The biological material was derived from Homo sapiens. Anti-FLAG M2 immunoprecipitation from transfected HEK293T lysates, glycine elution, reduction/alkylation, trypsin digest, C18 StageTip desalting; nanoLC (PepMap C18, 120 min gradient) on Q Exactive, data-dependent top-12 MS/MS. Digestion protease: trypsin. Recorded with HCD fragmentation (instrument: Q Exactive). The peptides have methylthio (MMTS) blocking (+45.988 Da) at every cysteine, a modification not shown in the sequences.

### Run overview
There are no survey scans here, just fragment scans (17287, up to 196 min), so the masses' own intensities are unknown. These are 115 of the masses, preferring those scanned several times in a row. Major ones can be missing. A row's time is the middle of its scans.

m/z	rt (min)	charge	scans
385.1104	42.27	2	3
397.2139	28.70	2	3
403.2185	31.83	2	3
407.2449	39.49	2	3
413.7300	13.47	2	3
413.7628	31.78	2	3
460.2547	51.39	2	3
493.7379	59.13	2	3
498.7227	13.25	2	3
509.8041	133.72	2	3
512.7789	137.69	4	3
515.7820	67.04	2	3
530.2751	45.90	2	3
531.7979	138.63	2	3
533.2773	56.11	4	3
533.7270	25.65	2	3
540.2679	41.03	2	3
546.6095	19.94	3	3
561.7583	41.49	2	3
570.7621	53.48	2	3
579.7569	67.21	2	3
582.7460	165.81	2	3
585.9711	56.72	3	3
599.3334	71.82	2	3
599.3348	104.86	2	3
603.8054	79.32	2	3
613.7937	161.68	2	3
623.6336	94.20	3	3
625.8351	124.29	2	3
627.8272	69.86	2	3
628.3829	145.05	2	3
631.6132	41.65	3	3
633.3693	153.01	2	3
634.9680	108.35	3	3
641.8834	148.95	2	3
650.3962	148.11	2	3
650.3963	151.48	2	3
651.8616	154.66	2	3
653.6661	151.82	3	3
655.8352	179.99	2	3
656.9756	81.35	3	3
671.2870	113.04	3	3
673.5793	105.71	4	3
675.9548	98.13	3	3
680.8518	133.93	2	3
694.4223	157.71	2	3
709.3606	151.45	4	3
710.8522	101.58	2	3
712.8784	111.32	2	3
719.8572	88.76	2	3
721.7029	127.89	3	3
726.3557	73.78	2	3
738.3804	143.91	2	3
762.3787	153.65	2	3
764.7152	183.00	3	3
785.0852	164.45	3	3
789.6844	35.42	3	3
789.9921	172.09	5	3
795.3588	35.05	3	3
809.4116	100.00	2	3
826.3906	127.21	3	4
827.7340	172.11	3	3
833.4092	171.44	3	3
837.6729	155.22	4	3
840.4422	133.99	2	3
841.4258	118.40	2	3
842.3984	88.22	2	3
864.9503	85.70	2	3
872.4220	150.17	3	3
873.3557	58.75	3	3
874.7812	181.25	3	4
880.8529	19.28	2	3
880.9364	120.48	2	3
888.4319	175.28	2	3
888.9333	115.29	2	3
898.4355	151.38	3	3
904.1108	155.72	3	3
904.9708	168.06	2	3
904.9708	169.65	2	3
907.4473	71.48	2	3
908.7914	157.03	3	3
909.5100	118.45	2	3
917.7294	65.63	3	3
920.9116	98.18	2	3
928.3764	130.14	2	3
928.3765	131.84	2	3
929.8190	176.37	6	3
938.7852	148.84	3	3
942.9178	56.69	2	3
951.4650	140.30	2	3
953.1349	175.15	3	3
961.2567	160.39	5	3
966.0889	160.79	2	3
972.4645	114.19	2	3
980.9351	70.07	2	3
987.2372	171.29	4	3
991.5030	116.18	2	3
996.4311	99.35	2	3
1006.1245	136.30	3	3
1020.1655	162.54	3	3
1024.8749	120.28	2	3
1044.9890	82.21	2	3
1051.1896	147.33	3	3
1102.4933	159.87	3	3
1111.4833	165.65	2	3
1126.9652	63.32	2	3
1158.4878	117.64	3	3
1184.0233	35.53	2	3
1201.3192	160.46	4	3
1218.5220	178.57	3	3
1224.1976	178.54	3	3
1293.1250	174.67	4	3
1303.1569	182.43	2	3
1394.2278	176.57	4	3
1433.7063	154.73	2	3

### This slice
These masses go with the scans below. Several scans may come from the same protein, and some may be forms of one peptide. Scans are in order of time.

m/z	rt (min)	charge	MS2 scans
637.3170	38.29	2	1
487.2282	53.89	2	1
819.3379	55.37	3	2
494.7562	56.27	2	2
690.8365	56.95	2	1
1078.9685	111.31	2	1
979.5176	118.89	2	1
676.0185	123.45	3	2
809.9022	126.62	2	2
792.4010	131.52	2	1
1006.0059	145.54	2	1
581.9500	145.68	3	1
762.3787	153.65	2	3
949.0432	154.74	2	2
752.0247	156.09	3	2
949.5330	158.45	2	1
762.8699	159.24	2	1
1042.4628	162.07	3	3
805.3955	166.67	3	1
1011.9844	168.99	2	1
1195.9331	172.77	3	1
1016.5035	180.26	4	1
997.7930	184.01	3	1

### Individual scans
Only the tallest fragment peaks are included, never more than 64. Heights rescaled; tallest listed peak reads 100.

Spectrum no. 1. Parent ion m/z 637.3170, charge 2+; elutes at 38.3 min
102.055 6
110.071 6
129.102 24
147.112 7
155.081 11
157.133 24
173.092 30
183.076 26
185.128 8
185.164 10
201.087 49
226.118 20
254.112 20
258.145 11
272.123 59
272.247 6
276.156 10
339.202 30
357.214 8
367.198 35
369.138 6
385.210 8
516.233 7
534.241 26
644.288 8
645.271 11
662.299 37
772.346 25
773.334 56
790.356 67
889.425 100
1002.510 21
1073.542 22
Peak annotations: 147.112 is y1, 276.156 is y2, 534.241 is y4, 662.299 is y5, 790.356 is y6, 889.425 is y7, 1002.510 is y8, 1073.542 is y9, 201.087 is b2, 272.123 is b3, 385.210 is b4, 129.102 is y1-H2O, 258.145 is y2-H2O, 516.233 is y4-H2O, 644.288 is y5-H2O, 645.271 is y5-NH3, 772.346 is y6-H2O, 773.334 is y6-NH3, 183.076 is b2-H2O, 254.112 is b3-H2O, 367.198 is b4-H2O, 102.055 is a1, 173.092 is a2, 357.214 is a4, 157.133 is internal AL-CO, 185.128 is internal AL
Assignment: EAALVQQEEEK
Probability: 99%
From: Spliceosome associated factor 3, U4/U6 recycling protein (SART3, Q15020)

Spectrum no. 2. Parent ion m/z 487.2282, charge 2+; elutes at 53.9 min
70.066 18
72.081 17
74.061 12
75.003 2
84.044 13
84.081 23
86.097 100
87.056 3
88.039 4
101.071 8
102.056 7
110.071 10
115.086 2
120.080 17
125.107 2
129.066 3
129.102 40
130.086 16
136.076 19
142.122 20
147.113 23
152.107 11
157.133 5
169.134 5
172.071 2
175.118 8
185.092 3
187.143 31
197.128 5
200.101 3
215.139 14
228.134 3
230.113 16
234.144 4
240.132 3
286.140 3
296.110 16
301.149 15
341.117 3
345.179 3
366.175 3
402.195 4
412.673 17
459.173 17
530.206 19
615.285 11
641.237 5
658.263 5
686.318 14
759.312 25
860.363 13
Peak annotations: 147.113 is y1, 296.110 is y2, 459.173 is y3, 530.206 is y4, 658.263 is y5, 759.312 is y6, 860.363 is y7, 215.139 is b2, 129.102 is y1-H2O, 130.086 is y1-NH3, 641.237 is y5-NH3, 197.128 is b2-H2O, 187.143 is a2, 200.101 is internal QA, 230.113 is internal TQ, 301.149 is internal TQA, 402.195 is internal TTQA, 74.061 is T immonium, 84.044 is Q-NH3 immonium, 84.081 is K-NH3 immonium, 86.097 is L/I immonium, 101.071 is Q immonium, 136.076 is Y immonium
Assignment: LTTQAYCK
Probability: 99%
From: ER membrane protein complex subunit 8 (EMC8, O43402)

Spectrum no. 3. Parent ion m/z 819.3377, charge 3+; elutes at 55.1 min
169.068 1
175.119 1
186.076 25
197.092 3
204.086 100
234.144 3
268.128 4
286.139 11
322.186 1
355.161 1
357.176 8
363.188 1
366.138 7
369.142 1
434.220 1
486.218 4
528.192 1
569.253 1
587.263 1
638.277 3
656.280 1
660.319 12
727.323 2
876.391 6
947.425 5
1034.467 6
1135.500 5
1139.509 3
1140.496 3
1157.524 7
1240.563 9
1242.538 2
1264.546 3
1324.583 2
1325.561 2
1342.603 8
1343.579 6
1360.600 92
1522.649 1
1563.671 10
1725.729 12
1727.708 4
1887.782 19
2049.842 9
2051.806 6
Peak annotations: 234.144 is y2, 363.188 is y3, 434.220 is y4, 660.319 is y6, 876.391 is y8, 947.425 is y9, 1034.467 is y10, 1135.500 is y11, 1264.546 is y12, 186.076 is HexNAc-H2O, 204.086 is HexNAc, 366.138 is HexHexNAc, 528.192 is Hex2HexNAc, 1725.729 is Y0
Assignment: M(+15.99)ATAAETSASEPEAESK plus O-linked sugar of composition HexNAc2Hex2 (+730.264 Da), site not determined
Probability: 90%
From: Spliceosome associated factor 3, U4/U6 recycling protein (SART3, Q15020)

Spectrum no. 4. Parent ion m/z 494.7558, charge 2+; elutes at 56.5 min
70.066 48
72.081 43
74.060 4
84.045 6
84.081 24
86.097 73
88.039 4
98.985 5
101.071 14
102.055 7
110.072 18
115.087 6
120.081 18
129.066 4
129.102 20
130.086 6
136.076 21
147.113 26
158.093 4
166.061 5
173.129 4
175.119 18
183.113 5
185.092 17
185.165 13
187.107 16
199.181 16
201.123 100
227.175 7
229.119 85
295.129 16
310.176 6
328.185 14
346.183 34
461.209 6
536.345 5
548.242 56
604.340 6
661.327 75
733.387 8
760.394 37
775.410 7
Peak annotations: 175.119 is y1, 346.183 is y3, 461.209 is y4, 548.242 is y5, 661.327 is y6, 760.394 is y7, 229.119 is b2, 328.185 is b3, 158.093 is y1-NH3, 310.176 is b3-H2O, 88.039 is a1, 201.123 is a2, 72.081 is V immonium, 86.097 is L/I immonium
Assignment: DLVLSDGNR
Probability: 99%
From: RNA-binding protein 5 (RBM5, P52756)

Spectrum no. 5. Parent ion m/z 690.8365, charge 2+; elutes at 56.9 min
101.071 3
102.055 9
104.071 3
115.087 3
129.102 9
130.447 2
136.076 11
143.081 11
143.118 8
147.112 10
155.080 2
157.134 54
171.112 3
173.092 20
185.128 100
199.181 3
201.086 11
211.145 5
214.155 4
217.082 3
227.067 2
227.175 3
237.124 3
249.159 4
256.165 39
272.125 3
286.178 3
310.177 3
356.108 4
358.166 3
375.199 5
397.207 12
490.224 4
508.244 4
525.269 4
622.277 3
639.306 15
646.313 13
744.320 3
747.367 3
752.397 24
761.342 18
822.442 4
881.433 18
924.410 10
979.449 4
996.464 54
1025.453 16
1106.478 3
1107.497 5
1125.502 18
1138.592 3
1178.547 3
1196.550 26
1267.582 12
Peak annotations: 147.112 is y1, 310.177 is y2, 397.207 is y3, 525.269 is y4, 639.306 is y5, 752.397 is y6, 881.433 is y7, 996.464 is y8, 1125.502 is y9, 1196.550 is y10, 1267.582 is y11, 185.128 is b2, 256.165 is b3, 129.102 is y1-H2O, 508.244 is y4-NH3, 622.277 is y5-NH3, 979.449 is y8-NH3, 490.224 is y8-NH3++, 1107.497 is y9-H2O, 1178.547 is y10-H2O, 157.134 is a2, 115.087 is internal AA-CO, 143.081 is internal AA, 173.092 is internal AE-CO, 201.086 is internal AE, 272.125 is internal AAE, 101.071 is Q immonium, 102.055 is E immonium, 136.076 is Y immonium
Assignment: IAAEN(+0.98)ELNQSYK
Probability: 99%
From: Importin-8 (IPO8, O15397)

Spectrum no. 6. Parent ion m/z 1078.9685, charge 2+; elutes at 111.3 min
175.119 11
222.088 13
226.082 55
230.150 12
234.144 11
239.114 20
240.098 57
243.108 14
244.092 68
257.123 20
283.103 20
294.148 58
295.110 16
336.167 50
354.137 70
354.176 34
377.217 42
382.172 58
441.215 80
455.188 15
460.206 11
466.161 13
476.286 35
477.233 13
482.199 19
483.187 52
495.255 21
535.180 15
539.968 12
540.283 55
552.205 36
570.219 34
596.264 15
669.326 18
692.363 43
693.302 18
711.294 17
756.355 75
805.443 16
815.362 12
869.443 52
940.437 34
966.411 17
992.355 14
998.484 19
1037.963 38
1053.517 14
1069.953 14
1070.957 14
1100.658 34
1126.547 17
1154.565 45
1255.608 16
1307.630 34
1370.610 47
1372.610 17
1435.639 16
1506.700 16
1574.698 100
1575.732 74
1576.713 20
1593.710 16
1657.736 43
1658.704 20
Peak annotations: 294.148 is y2, 441.215 is y3, 540.283 is y4, 669.326 is y5, 756.355 is y6, 869.443 is y7, 998.484 is y8, 1126.547 is y9, 1370.610 is y11, 1657.736 is y14, 257.123 is b2, 230.150 is y2-CH4SO, 377.217 is y3-CH4SO, 476.286 is y4-CH4SO, 692.363 is y6-CH4SO, 805.443 is y7-CH4SO, 1506.700 is y13-CH4SO, 239.114 is b2-H2O, 240.098 is b2-NH3, 354.137 is b3-NH3, 482.199 is b4-H2O, 483.187 is b4-NH3, 570.219 is b5-NH3, 1069.953 is prec-H2O++
Assignment: QQNESAEDEQELSEVFM(+15.99)K
Probability: 99%
From: DNA-directed RNA polymerase II subunit RPB4 (POLR2D, O15514)

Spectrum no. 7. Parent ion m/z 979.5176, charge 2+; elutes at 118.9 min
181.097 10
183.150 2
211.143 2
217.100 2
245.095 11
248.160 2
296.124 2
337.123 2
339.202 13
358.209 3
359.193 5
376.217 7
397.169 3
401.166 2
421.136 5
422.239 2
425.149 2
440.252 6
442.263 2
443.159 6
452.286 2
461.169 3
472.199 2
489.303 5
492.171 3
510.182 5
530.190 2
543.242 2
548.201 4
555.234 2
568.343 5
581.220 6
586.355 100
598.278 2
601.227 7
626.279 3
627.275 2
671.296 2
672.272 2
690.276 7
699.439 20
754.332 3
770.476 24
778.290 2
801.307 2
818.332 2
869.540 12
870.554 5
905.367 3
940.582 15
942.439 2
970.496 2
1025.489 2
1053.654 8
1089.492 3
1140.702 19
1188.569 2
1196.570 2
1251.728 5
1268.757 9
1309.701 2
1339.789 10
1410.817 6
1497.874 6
Peak annotations: 248.160 is y2, 376.217 is y3, 489.303 is y4, 586.355 is y5, 699.439 is y6, 770.476 is y7, 869.540 is y8, 940.582 is y9, 1053.654 is y10, 1140.702 is y11, 1268.757 is y12, 1339.789 is y13, 1410.817 is y14, 1497.874 is y15, 245.095 is b2, 461.169 is b4, 548.201 is b5, 690.276 is b7, 818.332 is b8, 905.367 is b9, 1089.492 is b11, 358.209 is y3-H2O, 359.193 is y3-NH3, 568.343 is y5-H2O, 1251.728 is y12-NH3, 181.097 is b2-CH4SO, 397.169 is b4-CH4SO, 443.159 is b4-H2O, 530.190 is b5-H2O, 601.227 is b6-H2O, 626.279 is b7-CH4SO, 672.272 is b7-H2O, 754.332 is b8-CH4SO, 801.307 is b8-NH3, 1025.489 is b11-CH4SO, 217.100 is a2, 183.150 is internal LP-CO, 211.143 is internal LP, 339.202 is internal PLQ, 401.166 is internal PSES, 440.252 is internal PLQT, 452.286 is internal LPLQ, 543.242 is internal PSESAA
Assignment: M(+15.99)PSESAAQSLAVALPLQTK
Probability: 99%
From: Pleiotropic regulator 1 (PLRG1, O43660)

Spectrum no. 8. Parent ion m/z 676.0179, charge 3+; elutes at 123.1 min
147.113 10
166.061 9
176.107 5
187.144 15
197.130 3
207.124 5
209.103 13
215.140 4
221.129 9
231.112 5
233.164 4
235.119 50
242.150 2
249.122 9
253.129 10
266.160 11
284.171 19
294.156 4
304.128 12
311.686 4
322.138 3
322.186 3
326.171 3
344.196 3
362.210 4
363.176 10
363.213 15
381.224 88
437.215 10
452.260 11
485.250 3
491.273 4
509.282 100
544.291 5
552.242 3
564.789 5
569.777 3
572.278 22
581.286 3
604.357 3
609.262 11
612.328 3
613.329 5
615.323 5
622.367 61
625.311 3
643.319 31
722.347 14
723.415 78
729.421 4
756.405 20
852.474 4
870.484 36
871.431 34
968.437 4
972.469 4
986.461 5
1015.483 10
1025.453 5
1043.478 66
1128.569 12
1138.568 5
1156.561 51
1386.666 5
Peak annotations: 147.113 is y1, 284.171 is y2, 381.224 is y3, 452.260 is y4, 509.282 is y5, 622.367 is y6, 311.686 is y6++, 723.415 is y7, 362.210 is y7++, 870.484 is y8, 322.138 is b3, 572.278 is b5, 643.319 is b6, 756.405 is b7, 871.431 is b8, 986.461 is b9, 1043.478 is b10, 1156.561 is b11, 266.160 is y2-H2O, 363.213 is y3-H2O, 852.474 is y8-H2O, 304.128 is b3-H2O, 625.311 is b6-H2O, 968.437 is b9-H2O, 569.777 is b11-H2O++, 1386.666 is b13-H2O, 544.291 is a5, 615.323 is a6, 1015.483 is a10, 1128.569 is a11, 187.144 is internal TL-CO, 197.130 is internal TL-H2O, 207.124 is internal PH-CO, 209.103 is internal HA, 215.140 is internal TL, 221.129 is internal FT-CO, 231.112 is internal FT-H2O, 235.119 is internal PH, 242.150 is internal LGA, 249.122 is internal FT, 322.186 is internal IHA, 363.176 is internal GAPH, 437.215 is internal HALD, 485.250 is internal YIHA
Assignment: GTYIHALDN(+0.98)GLFTLGAPHK
Probability: 99%
From: Protein FRG1 (FRG1, Q14331)

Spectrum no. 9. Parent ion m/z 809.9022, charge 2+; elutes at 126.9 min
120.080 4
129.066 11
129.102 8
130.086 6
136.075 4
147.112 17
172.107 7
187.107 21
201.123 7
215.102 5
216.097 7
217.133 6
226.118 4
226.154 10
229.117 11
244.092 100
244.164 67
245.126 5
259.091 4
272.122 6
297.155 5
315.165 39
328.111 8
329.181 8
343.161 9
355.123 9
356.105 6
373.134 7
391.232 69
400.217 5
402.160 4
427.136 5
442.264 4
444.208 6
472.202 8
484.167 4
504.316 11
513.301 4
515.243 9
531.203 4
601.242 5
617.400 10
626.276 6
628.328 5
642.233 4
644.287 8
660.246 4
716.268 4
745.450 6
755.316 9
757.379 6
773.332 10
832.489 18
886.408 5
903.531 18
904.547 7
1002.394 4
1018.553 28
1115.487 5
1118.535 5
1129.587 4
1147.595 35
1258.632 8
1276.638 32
Peak annotations: 147.112 is y1, 244.164 is y2, 391.232 is y3, 504.316 is y4, 617.400 is y5, 832.489 is y7, 903.531 is y8, 1018.553 is y9, 1147.595 is y10, 1276.638 is y11, 129.066 is b2, 244.092 is b3, 343.161 is b4, 472.202 is b5, 601.242 is b6, 716.268 is b7, 1002.394 is b10, 1115.487 is b11, 129.102 is y1-H2O, 130.086 is y1-NH3, 226.154 is y2-H2O, 1129.587 is y10-H2O, 1258.632 is y11-H2O, 216.097 is a3, 315.165 is a4, 444.208 is a5, 187.107 is internal DV-CO, 201.123 is internal VE-CO, 215.102 is internal DV, 217.133 is internal FP-CO, 229.117 is internal VE, 245.126 is internal FP, 259.091 is internal EE, 272.122 is internal GDV, 329.181 is internal SQL, 400.217 is internal ASQL, 402.160 is internal DASQ, 442.264 is internal SQLI, 120.080 is F immonium
Assignment: AGDVEEDASQLIFPK
Probability: 99%
From: DNA-directed RNA polymerase II subunit RPB4 (POLR2D, O15514)

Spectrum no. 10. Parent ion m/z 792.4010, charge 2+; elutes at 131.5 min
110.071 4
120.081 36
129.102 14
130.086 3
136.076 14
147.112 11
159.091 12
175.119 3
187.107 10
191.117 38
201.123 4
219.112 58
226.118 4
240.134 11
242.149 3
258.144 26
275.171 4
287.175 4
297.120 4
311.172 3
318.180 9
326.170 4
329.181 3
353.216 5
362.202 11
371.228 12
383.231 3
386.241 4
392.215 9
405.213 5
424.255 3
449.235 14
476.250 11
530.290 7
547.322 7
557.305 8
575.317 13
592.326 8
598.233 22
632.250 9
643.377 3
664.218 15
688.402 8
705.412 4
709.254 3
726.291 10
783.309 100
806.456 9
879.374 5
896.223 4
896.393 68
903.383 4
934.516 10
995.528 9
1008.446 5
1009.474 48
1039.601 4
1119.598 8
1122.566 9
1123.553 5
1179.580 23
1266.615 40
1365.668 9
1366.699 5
Peak annotations: 147.112 is y1, 275.171 is y2, 362.202 is y3, 449.235 is y4, 598.233 is y5, 726.291 is y6, 783.309 is y7, 896.393 is y8, 1009.474 is y9, 1122.566 is y10, 1179.580 is y11, 1266.615 is y12, 219.112 is b2, 318.180 is b3, 405.213 is b4, 575.317 is b6, 688.402 is b7, 129.102 is y1-H2O, 130.086 is y1-NH3, 258.144 is y2-NH3, 709.254 is y6-NH3, 879.374 is y8-NH3, 557.305 is b6-H2O, 191.117 is a2, 547.322 is a6, 187.107 is internal VS, 371.228 is internal SGLL, 120.081 is F immonium
Assignment: AFVSGLLIGQCSSQK
Probability: 99%
From: Protein odr-4 homolog (ODR4, Q5SWX8)

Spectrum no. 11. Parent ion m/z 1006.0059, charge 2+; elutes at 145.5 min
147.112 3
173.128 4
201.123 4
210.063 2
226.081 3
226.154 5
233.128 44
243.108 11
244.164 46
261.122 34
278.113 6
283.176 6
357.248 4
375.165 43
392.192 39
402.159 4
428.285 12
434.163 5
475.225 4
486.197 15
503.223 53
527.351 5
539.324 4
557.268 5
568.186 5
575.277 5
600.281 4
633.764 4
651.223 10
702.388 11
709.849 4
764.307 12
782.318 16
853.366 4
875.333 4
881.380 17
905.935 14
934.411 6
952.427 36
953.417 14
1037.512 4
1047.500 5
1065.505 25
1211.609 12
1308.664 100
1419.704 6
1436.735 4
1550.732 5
Peak annotations: 147.112 is y1, 244.164 is y2, 357.248 is y3, 428.285 is y4, 527.351 is y5, 1211.609 is y11, 1308.664 is y12, 1436.735 is y13, 905.935 is y16++, 201.123 is b2, 575.277 is b5, 226.154 is y2-H2O, 1419.704 is y13-NH3, 709.849 is y13-H2O++, 557.268 is b5-H2O, 173.128 is a2, 375.165 is internal PYN, 503.223 is internal PYNQ, 568.186 is internal PGTCY
Assignment: SLPYNQPGTCYTLVALPK
Probability: 99%
From: Coatomer subunit gamma-1 (COPG1, Q9Y678)

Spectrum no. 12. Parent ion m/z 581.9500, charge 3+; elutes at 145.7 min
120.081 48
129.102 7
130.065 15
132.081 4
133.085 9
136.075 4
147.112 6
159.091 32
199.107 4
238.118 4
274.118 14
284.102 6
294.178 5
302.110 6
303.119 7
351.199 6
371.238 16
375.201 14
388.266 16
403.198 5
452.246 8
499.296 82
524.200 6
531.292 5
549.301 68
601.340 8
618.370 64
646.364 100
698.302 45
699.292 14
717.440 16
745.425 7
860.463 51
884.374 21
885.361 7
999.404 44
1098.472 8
Peak annotations: 147.112 is y1, 294.178 is y2, 351.199 is y3, 452.246 is y4, 549.301 is y5, 698.302 is y6, 884.374 is y7, 999.404 is y8, 1098.472 is y9, 371.238 is b3, 499.296 is b4, 646.364 is b5, 745.425 is b6, 860.463 is b7, 129.102 is y1-H2O, 531.292 is y5-H2O, 618.370 is a5, 717.440 is a6, 199.107 is internal PT, 274.118 is internal DW-CO, 302.110 is internal DW, 375.201 is internal QFV, 403.198 is internal PTGF, 120.081 is F immonium, 159.091 is W immonium
Assignment: RTIQFVDWCPTGFK
Probability: 99%
From: Tubulin alpha-1A chain (TUBA1A, Q71U36) (or a close relative)

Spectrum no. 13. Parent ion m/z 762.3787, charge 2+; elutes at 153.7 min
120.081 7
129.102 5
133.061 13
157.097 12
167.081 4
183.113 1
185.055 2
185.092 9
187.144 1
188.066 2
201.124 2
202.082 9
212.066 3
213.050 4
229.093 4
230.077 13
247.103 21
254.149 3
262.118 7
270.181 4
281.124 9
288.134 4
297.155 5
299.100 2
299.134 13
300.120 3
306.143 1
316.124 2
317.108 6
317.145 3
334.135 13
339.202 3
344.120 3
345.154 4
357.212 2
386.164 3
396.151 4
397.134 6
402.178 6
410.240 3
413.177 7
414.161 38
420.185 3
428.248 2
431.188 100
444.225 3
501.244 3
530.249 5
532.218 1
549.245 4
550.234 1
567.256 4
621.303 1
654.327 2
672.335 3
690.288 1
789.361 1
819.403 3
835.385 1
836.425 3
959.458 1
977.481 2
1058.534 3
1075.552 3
Peak annotations: 133.061 is y1, 247.103 is y2, 334.135 is y3, 431.188 is y4, 835.385 is y8, 157.097 is b2, 270.181 is b3, 357.212 is b4, 428.248 is b5, 836.425 is b8, 229.093 is y2-H2O, 230.077 is y2-NH3, 316.124 is y3-H2O, 317.108 is y3-NH3, 413.177 is y4-H2O, 414.161 is y4-NH3, 339.202 is b4-H2O, 410.240 is b5-H2O, 672.335 is b7-NH3, 819.403 is b8-NH3, 1075.552 is b11-H2O, 129.102 is a2, 167.081 is internal PS-H2O, 183.113 is internal LS-H2O, 185.092 is internal PS, 201.124 is internal LS, 202.082 is internal SN, 262.118 is internal FN, 281.124 is internal PSN-H2O, 288.134 is internal SAF-H2O, 299.134 is internal PSN, 306.143 is internal SAF, 420.185 is internal SAFN, 120.081 is F immonium
Assignment: GVLSAFNFGTVPSNN
Probability: 99%
From: Importin-8 (IPO8, O15397)

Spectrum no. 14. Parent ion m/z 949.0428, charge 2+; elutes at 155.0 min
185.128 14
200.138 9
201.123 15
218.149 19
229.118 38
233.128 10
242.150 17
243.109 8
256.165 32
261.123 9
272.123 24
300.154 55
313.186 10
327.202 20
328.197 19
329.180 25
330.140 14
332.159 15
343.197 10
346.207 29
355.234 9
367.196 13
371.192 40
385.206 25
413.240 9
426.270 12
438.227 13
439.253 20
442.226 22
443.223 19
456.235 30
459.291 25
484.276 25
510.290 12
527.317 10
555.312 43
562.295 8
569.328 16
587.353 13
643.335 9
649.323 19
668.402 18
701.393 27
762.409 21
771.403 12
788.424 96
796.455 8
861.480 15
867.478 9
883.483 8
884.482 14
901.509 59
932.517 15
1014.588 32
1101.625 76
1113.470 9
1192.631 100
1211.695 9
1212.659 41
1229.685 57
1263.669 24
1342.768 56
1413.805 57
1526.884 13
Peak annotations: 218.149 is y2, 346.207 is y3, 459.291 is y4, 587.353 is y5, 701.393 is y6, 788.424 is y7, 901.509 is y8, 1014.588 is y9, 1101.625 is y10, 1229.685 is y11, 1342.768 is y12, 1413.805 is y13, 1526.884 is y14, 229.118 is b2, 300.154 is b3, 371.192 is b4, 484.276 is b5, 555.312 is b6, 668.402 is b7, 796.455 is b8, 883.483 is b9, 200.138 is y2-H2O, 328.197 is y3-H2O, 329.180 is y3-NH3, 771.403 is y7-NH3, 884.482 is y8-NH3, 1212.659 is y11-NH3, 201.123 is a2, 343.197 is a4, 527.317 is a6, 185.128 is internal AL, 242.150 is internal LQ, 243.109 is internal NQ, 256.165 is internal AAL, 272.123 is internal EAA, 313.186 is internal ALQ, 327.202 is internal AALA, 330.140 is internal SNQ, 385.206 is internal EAAL, 426.270 is internal LALQ, 443.223 is internal ISNQ
Assignment: VEAALALQSLISNQIQAK
Probability: 99%
From: Importin-8 (IPO8, O15397)
Likely co-fragmented peptide: NLNPHSTM(+15.99)DSILGALAPYAVLSSSNVR (3+), giving 562.295 is y5, 649.323 is y6, 762.409 is y7, 861.480 is y8, 932.517 is y9, 1192.631 is y11, 1263.669 is y12

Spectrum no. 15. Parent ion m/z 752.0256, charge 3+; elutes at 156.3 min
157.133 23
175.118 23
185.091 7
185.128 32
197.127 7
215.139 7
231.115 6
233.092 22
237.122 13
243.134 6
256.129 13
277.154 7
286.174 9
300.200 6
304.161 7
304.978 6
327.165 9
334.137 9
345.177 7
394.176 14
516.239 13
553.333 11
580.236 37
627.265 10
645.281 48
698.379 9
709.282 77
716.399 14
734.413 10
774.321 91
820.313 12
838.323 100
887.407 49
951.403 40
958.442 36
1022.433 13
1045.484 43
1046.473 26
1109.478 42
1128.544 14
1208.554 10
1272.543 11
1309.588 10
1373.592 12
Peak annotations: 175.118 is y1, 304.161 is y2, 580.236 is y4, 709.282 is y5, 838.323 is y6, 951.403 is y7, 1022.433 is y8, 1109.478 is y9, 1272.543 is y10, 1373.592 is y11, 185.128 is b2, 286.174 is b3, 734.413 is b7, 516.239 is y4-CH4SO, 645.281 is y5-CH4SO, 774.321 is y6-CH4SO, 820.313 is y6-H2O, 887.407 is y7-CH4SO, 958.442 is y8-CH4SO, 1309.588 is y11-CH4SO, 553.333 is b6-H2O, 716.399 is b7-H2O, 157.133 is a2, 215.139 is internal LE-CO, 243.134 is internal LE, 277.154 is internal LY, 345.177 is internal ATTA
Assignment: LATTALYFTYSALEEEM(+15.99)ER
Probability: 99%
From: Heme oxygenase 2 (HMOX2, P30519)

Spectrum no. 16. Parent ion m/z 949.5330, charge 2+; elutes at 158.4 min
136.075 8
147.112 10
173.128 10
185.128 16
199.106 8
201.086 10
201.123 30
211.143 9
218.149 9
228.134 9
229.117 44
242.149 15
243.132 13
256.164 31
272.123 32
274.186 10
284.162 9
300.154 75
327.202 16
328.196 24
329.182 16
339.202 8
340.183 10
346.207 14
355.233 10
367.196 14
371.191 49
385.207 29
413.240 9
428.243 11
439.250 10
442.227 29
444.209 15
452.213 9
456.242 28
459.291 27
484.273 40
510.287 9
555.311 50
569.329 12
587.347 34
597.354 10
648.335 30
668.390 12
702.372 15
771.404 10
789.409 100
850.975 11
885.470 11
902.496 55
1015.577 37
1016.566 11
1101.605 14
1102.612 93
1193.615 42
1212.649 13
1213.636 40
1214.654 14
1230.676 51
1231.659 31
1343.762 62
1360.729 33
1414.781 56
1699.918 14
Relative to scan 14, this peptide measures about 0.98 Da heavier. The peaks in common include scan 14's b4, b5, b6, b7, y2, y3, y4 and y5. Moved by the same mass: that scan's y6 to 702.372, y7 to 789.409, y8 to 902.496, y9 to 1015.577, y10 to 1102.612.
Peak annotations: 147.112 is y1, 218.149 is y2, 346.207 is y3, 459.291 is y4, 587.347 is y5, 702.372 is y6, 789.409 is y7, 902.496 is y8, 1015.577 is y9, 1102.612 is y10, 1230.676 is y11, 1343.762 is y12, 1414.781 is y13, 229.117 is b2, 300.154 is b3, 371.191 is b4, 484.273 is b5, 555.311 is b6, 668.390 is b7, 328.196 is y3-H2O, 329.182 is y3-NH3, 771.404 is y7-H2O, 885.470 is y8-NH3, 1212.649 is y11-H2O, 1213.636 is y11-NH3, 201.123 is a2, 185.128 is internal AL, 201.086 is internal EA, 242.149 is internal LQ, 256.164 is internal AAL, 272.123 is internal EAA, 327.202 is internal AALA, 385.207 is internal EAAL, 444.209 is internal ISN(+0.98)Q
Assignment: VEAALALQSLISN(+0.98)QIQAK
Probability: 99%
From: Importin-8 (IPO8, O15397)

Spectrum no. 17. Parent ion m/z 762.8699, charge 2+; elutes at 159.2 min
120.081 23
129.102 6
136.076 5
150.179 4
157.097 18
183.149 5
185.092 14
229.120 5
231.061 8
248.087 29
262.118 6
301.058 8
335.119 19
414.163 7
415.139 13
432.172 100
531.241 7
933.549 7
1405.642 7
Against scan 13, this peptide measures about 0.98 Da heavier. Recurring here: that scan's b2. Shifted by that mass: that scan's y2 to 248.087, y3 to 335.119, y4 to 432.172.
Peak annotations: 248.087 is y2, 335.119 is y3, 432.172 is y4, 531.241 is y5, 157.097 is b2, 231.061 is y2-NH3, 414.163 is y4-H2O, 129.102 is a2, 185.092 is internal PS, 262.118 is internal FN, 120.081 is F immonium
Assignment: GVLSAFNFGTVPSN(+0.98)N
Probability: 70%
Also possible: GVLSAFNFGTVPSNN(+0.98), probability 20%
Localization is not certain.
From: Importin-8 (IPO8, O15397)

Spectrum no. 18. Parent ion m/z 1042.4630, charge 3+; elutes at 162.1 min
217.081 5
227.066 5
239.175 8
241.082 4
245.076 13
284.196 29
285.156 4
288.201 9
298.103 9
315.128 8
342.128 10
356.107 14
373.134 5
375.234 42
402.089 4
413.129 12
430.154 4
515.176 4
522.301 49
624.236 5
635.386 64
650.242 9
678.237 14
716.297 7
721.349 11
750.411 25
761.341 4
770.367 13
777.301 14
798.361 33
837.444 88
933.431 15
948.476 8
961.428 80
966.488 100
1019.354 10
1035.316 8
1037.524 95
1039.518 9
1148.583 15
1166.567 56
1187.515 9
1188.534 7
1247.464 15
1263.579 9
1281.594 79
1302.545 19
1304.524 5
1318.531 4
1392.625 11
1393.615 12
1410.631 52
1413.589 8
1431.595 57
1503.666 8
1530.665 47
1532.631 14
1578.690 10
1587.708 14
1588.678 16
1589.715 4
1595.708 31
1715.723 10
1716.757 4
Peak annotations: 288.201 is y2, 375.234 is y3, 522.301 is y4, 635.386 is y5, 750.411 is y6, 837.444 is y7, 966.488 is y8, 1037.524 is y9, 1166.567 is y10, 1281.594 is y11, 1410.631 is y12, 1595.708 is y14, 284.196 is b3, 798.361 is b7, 961.428 is b8, 1187.515 is b10, 1302.545 is b11, 1431.595 is b12, 716.297 is b12++, 1530.665 is b13, 1715.723 is b15, 948.476 is y8-H2O, 1263.579 is y11-H2O, 1392.625 is y12-H2O, 1393.615 is y12-NH3, 761.341 is y13-NH3++, 1578.690 is y14-NH3, 1413.589 is b12-H2O, 770.367 is a7, 933.431 is a8, 217.081 is internal ES, 227.066 is internal ED-H2O, 245.076 is internal ED, 285.156 is internal VGQ, 315.128 is internal GQE, 342.128 is internal PED, 373.134 is internal QED, 402.089 is internal DCH, 430.154 is internal GQED, 515.176 is internal LDCH
Assignment: ALVLDCHYPEDEVGQEDEAESDIFSIR
Probability: 99%
From: Complement component 1 Q subcomponent-binding protein, mitochondrial (C1QBP, Q07021)

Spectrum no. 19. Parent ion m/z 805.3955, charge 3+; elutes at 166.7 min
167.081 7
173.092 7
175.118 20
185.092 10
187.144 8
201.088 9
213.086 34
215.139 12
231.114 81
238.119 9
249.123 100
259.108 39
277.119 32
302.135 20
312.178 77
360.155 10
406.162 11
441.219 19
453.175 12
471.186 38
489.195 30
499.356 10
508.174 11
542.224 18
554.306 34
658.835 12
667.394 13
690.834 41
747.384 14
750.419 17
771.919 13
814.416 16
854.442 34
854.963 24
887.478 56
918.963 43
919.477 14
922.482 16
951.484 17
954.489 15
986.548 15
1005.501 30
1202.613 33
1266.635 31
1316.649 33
Peak annotations: 175.118 is y1, 312.178 is y2, 441.219 is y3, 554.306 is y4, 667.394 is y5, 814.416 is y6, 951.484 is y7, 1266.635 is y10, 690.834 is y11++, 747.384 is y12++, 854.442 is y14++, 918.963 is y15++, 954.489 is y16++, 277.119 is b2, 406.162 is b3, 986.548 is y8-CH4SO, 658.835 is y11-CH4SO++, 922.482 is y16-CH4SO++, 259.108 is b2-H2O, 489.195 is b4-H2O, 249.123 is a2, 173.092 is internal TA, 187.144 is internal TL-CO, 201.088 is internal AE, 215.139 is internal TL, 302.135 is internal ETA
Assignment: EFETAETLLNSEVHM(+15.99)LLEHR
Probability: 99%
From: DNA-directed RNA polymerase II subunit RPB4 (POLR2D, O15514)

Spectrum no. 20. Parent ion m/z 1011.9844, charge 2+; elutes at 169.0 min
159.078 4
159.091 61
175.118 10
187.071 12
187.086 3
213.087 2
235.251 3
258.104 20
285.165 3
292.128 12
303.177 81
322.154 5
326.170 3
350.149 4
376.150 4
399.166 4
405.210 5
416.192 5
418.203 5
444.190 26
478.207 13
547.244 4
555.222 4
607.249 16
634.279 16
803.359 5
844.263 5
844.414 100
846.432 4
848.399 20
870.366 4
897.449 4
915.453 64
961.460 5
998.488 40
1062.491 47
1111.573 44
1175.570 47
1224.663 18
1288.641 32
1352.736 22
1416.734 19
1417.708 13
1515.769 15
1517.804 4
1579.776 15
Peak annotations: 175.118 is y1, 303.177 is y2, 418.203 is y3, 547.244 is y4, 634.279 is y5, 844.414 is y7, 915.453 is y8, 1062.491 is y9, 1175.570 is y10, 1288.641 is y11, 1579.776 is y13, 187.071 is b2, 258.104 is b3, 444.190 is b4, 607.249 is b5, 848.399 is b7, 285.165 is y2-H2O, 897.449 is y8-H2O, 998.488 is y9-CH4SO, 1111.573 is y10-CH4SO, 1224.663 is y11-CH4SO, 1515.769 is y13-CH4SO, 159.078 is a2, 416.192 is a4, 292.128 is internal YQ, 322.154 is internal WY-CO, 350.149 is internal WY, 405.210 is internal YQL, 478.207 is internal WYQ, 159.091 is W immonium
Assignment: DAAWYQLLM(+15.99)APLSEDQR
Probability: 99%
From: Importin-8 (IPO8, O15397)

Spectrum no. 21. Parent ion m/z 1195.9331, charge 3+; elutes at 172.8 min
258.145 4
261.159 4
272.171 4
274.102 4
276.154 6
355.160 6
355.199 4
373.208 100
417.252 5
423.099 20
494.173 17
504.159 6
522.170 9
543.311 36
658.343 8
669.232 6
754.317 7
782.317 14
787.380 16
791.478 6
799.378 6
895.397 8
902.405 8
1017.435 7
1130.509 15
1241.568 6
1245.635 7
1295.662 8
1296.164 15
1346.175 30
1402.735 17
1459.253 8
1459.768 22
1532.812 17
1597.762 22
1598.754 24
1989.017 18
Peak annotations: 276.154 is y2, 373.208 is y3, 543.311 is y5, 658.343 is y6, 787.380 is y7, 902.405 is y8, 1017.435 is y9, 1130.509 is y10, 1597.762 is y14, 799.378 is y14++, 1295.662 is y23++, 1346.175 is y24++, 1402.735 is y25++, 1459.253 is y26++, 1532.812 is y27++, 423.099 is b4, 522.170 is b5, 669.232 is b6, 782.317 is b7, 895.397 is b8, 1989.017 is b18, 258.145 is y2-H2O, 355.199 is y3-H2O, 1241.568 is y11-NH3, 504.159 is b5-H2O, 1598.754 is b29-NH3++, 494.173 is a5, 261.159 is internal FL, 274.102 is internal SEG, 1296.164 is y23++ 13C
Assignment: CSEGVFLLTTTPRPVIVEPLEQLDDEDGLPEK
Probability: 90%
From: Splicing factor, proline- and glutamine-rich (SFPQ, P23246)

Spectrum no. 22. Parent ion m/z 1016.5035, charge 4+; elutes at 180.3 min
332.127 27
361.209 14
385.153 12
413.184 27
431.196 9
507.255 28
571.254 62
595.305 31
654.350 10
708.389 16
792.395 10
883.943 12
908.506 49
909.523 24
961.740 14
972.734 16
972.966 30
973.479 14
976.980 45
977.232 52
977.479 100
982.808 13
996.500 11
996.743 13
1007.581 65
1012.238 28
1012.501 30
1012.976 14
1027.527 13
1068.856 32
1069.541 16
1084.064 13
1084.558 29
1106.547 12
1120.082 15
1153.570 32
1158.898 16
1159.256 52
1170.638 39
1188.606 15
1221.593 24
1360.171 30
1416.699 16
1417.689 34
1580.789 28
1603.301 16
Peak annotations: 361.209 is y3, 595.305 is y5, 708.389 is y6, 908.506 is y8, 1007.581 is y9, 1170.638 is y10, 654.350 is y11++, 1580.789 is y14, 883.943 is y16++, 1027.527 is y19++, 1084.064 is y20++, 1360.171 is y25++, 1416.699 is y26++, 1158.898 is y32+++, 976.980 is y36++++, 385.153 is b4-H2O, 571.254 is b6-H2O, 1012.238 is prec-NH3++++, 332.127 is internal PM(+15.99)S, 431.196 is internal PM(+15.99)SV, 977.232 is y36++++ 13C, 977.479 is y36++++ 13C2, 1084.558 is y20++ 13C
Assignment: GTPM(+15.99)SVGTLEEIIDDNHAIVSTSVGSEHYVSILSFVDK
Probability: 90%
From: 26S proteasome regulatory subunit 4 (PSMC1, P62191)

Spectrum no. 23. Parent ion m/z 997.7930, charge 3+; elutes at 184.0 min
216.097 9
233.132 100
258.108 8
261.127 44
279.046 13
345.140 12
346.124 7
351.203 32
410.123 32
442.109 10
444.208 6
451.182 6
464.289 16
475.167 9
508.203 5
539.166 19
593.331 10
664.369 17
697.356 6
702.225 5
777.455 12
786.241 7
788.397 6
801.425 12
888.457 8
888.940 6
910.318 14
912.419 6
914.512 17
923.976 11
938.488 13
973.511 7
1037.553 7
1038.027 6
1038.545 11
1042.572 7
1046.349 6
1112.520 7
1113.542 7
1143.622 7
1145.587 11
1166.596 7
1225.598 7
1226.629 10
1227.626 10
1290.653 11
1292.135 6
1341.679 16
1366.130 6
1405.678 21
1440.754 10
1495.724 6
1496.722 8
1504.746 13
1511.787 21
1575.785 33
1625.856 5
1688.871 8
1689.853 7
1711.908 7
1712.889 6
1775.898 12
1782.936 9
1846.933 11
Peak annotations: 351.203 is y3, 464.289 is y4, 593.331 is y5, 664.369 is y6, 777.455 is y7, 914.512 is y8, 1042.572 is y9, 1143.622 is y10, 1290.653 is y11, 1405.678 is y12, 1504.746 is y13, 1575.785 is y14, 788.397 is y14++, 1688.871 is y15, 1775.898 is y16, 888.457 is y16++, 1846.933 is y17, 923.976 is y17++, 973.511 is y18++, 1038.027 is y19++, 1145.587 is y21++, 1366.130 is y24++, 261.127 is b2, 410.123 is b3, 539.166 is b4, 702.225 is b5, 1341.679 is y12-CH4SO, 1440.754 is y13-CH4SO, 1511.787 is y14-CH4SO, 1711.908 is y16-CH4SO, 1782.936 is y17-CH4SO, 346.124 is b3-CH4SO, 475.167 is b4-CH4SO, 233.132 is a2, 216.097 is internal SQ, 258.108 is internal QE, 279.046 is internal CE, 345.140 is internal SQE, 442.109 is internal CEY, 444.208 is internal SQEV, 508.203 is internal EYSQ
Assignment: M(+15.99)ICEYSQEVASIAVDM(+15.99)TQHLAEIFGK
Probability: 99%
From: Importin-8 (IPO8, O15397)

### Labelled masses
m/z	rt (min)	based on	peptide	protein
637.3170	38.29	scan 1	EAALVQQEEEK	SART3
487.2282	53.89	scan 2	LTTQAYCK	EMC8
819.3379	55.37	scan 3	M(+15.99)ATAAETSASEPEAESK, carrying O-linked sugar of composition HexNAc2Hex2 (+730.264 Da) at an undetermined site	SART3
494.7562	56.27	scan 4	DLVLSDGNR	RBM5
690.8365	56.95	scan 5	IAAEN(+0.98)ELNQSYK	IPO8
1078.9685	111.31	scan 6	QQNESAEDEQELSEVFM(+15.99)K	POLR2D
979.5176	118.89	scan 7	M(+15.99)PSESAAQSLAVALPLQTK	PLRG1
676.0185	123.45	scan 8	GTYIHALDN(+0.98)GLFTLGAPHK	FRG1
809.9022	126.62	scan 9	AGDVEEDASQLIFPK	POLR2D
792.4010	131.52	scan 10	AFVSGLLIGQCSSQK	ODR4
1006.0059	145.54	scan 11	SLPYNQPGTCYTLVALPK	COPG1
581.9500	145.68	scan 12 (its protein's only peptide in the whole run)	RTIQFVDWCPTGFK	TUBA1A (or a close relative) (rests on one peptide)
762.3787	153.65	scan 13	GVLSAFNFGTVPSNN	IPO8
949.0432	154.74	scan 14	VEAALALQSLISNQIQAK	IPO8
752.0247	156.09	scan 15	LATTALYFTYSALEEEM(+15.99)ER	HMOX2
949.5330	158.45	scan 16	VEAALALQSLISN(+0.98)QIQAK	IPO8
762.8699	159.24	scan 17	GVLSAFNFGTVPSN(+0.98)N (site uncertain)	IPO8
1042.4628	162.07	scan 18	ALVLDCHYPEDEVGQEDEAESDIFSIR	C1QBP
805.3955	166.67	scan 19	EFETAETLLNSEVHM(+15.99)LLEHR	POLR2D
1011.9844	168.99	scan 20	DAAWYQLLM(+15.99)APLSEDQR	IPO8
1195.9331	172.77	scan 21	CSEGVFLLTTTPRPVIVEPLEQLDDEDGLPEK	SFPQ
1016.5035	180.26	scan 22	GTPM(+15.99)SVGTLEEIIDDNHAIVSTSVGSEHYVSILSFVDK	PSMC1
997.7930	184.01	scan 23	M(+15.99)ICEYSQEVASIAVDM(+15.99)TQHLAEIFGK	IPO8

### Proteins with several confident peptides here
- Scans 1 and 3: 2 peptides of Spliceosome associated factor 3, U4/U6 recycling protein (SART3, Q15020). These scans cover residues 1-17 and 587-597 of its 963 residues.
- Scans 5, 13, 14, 16, 17, 20 and 23: 5 peptides of Importin-8 (IPO8, O15397). These scans cover residues 20-31, 516-533, 566-591, 972-988 and 1023-1037 of its 1037 residues.
- Scans 6, 9 and 19: 3 peptides of DNA-directed RNA polymerase II subunit RPB4 (POLR2D, O15514). These scans cover residues 10-44 and 46-63 of its 142 residues.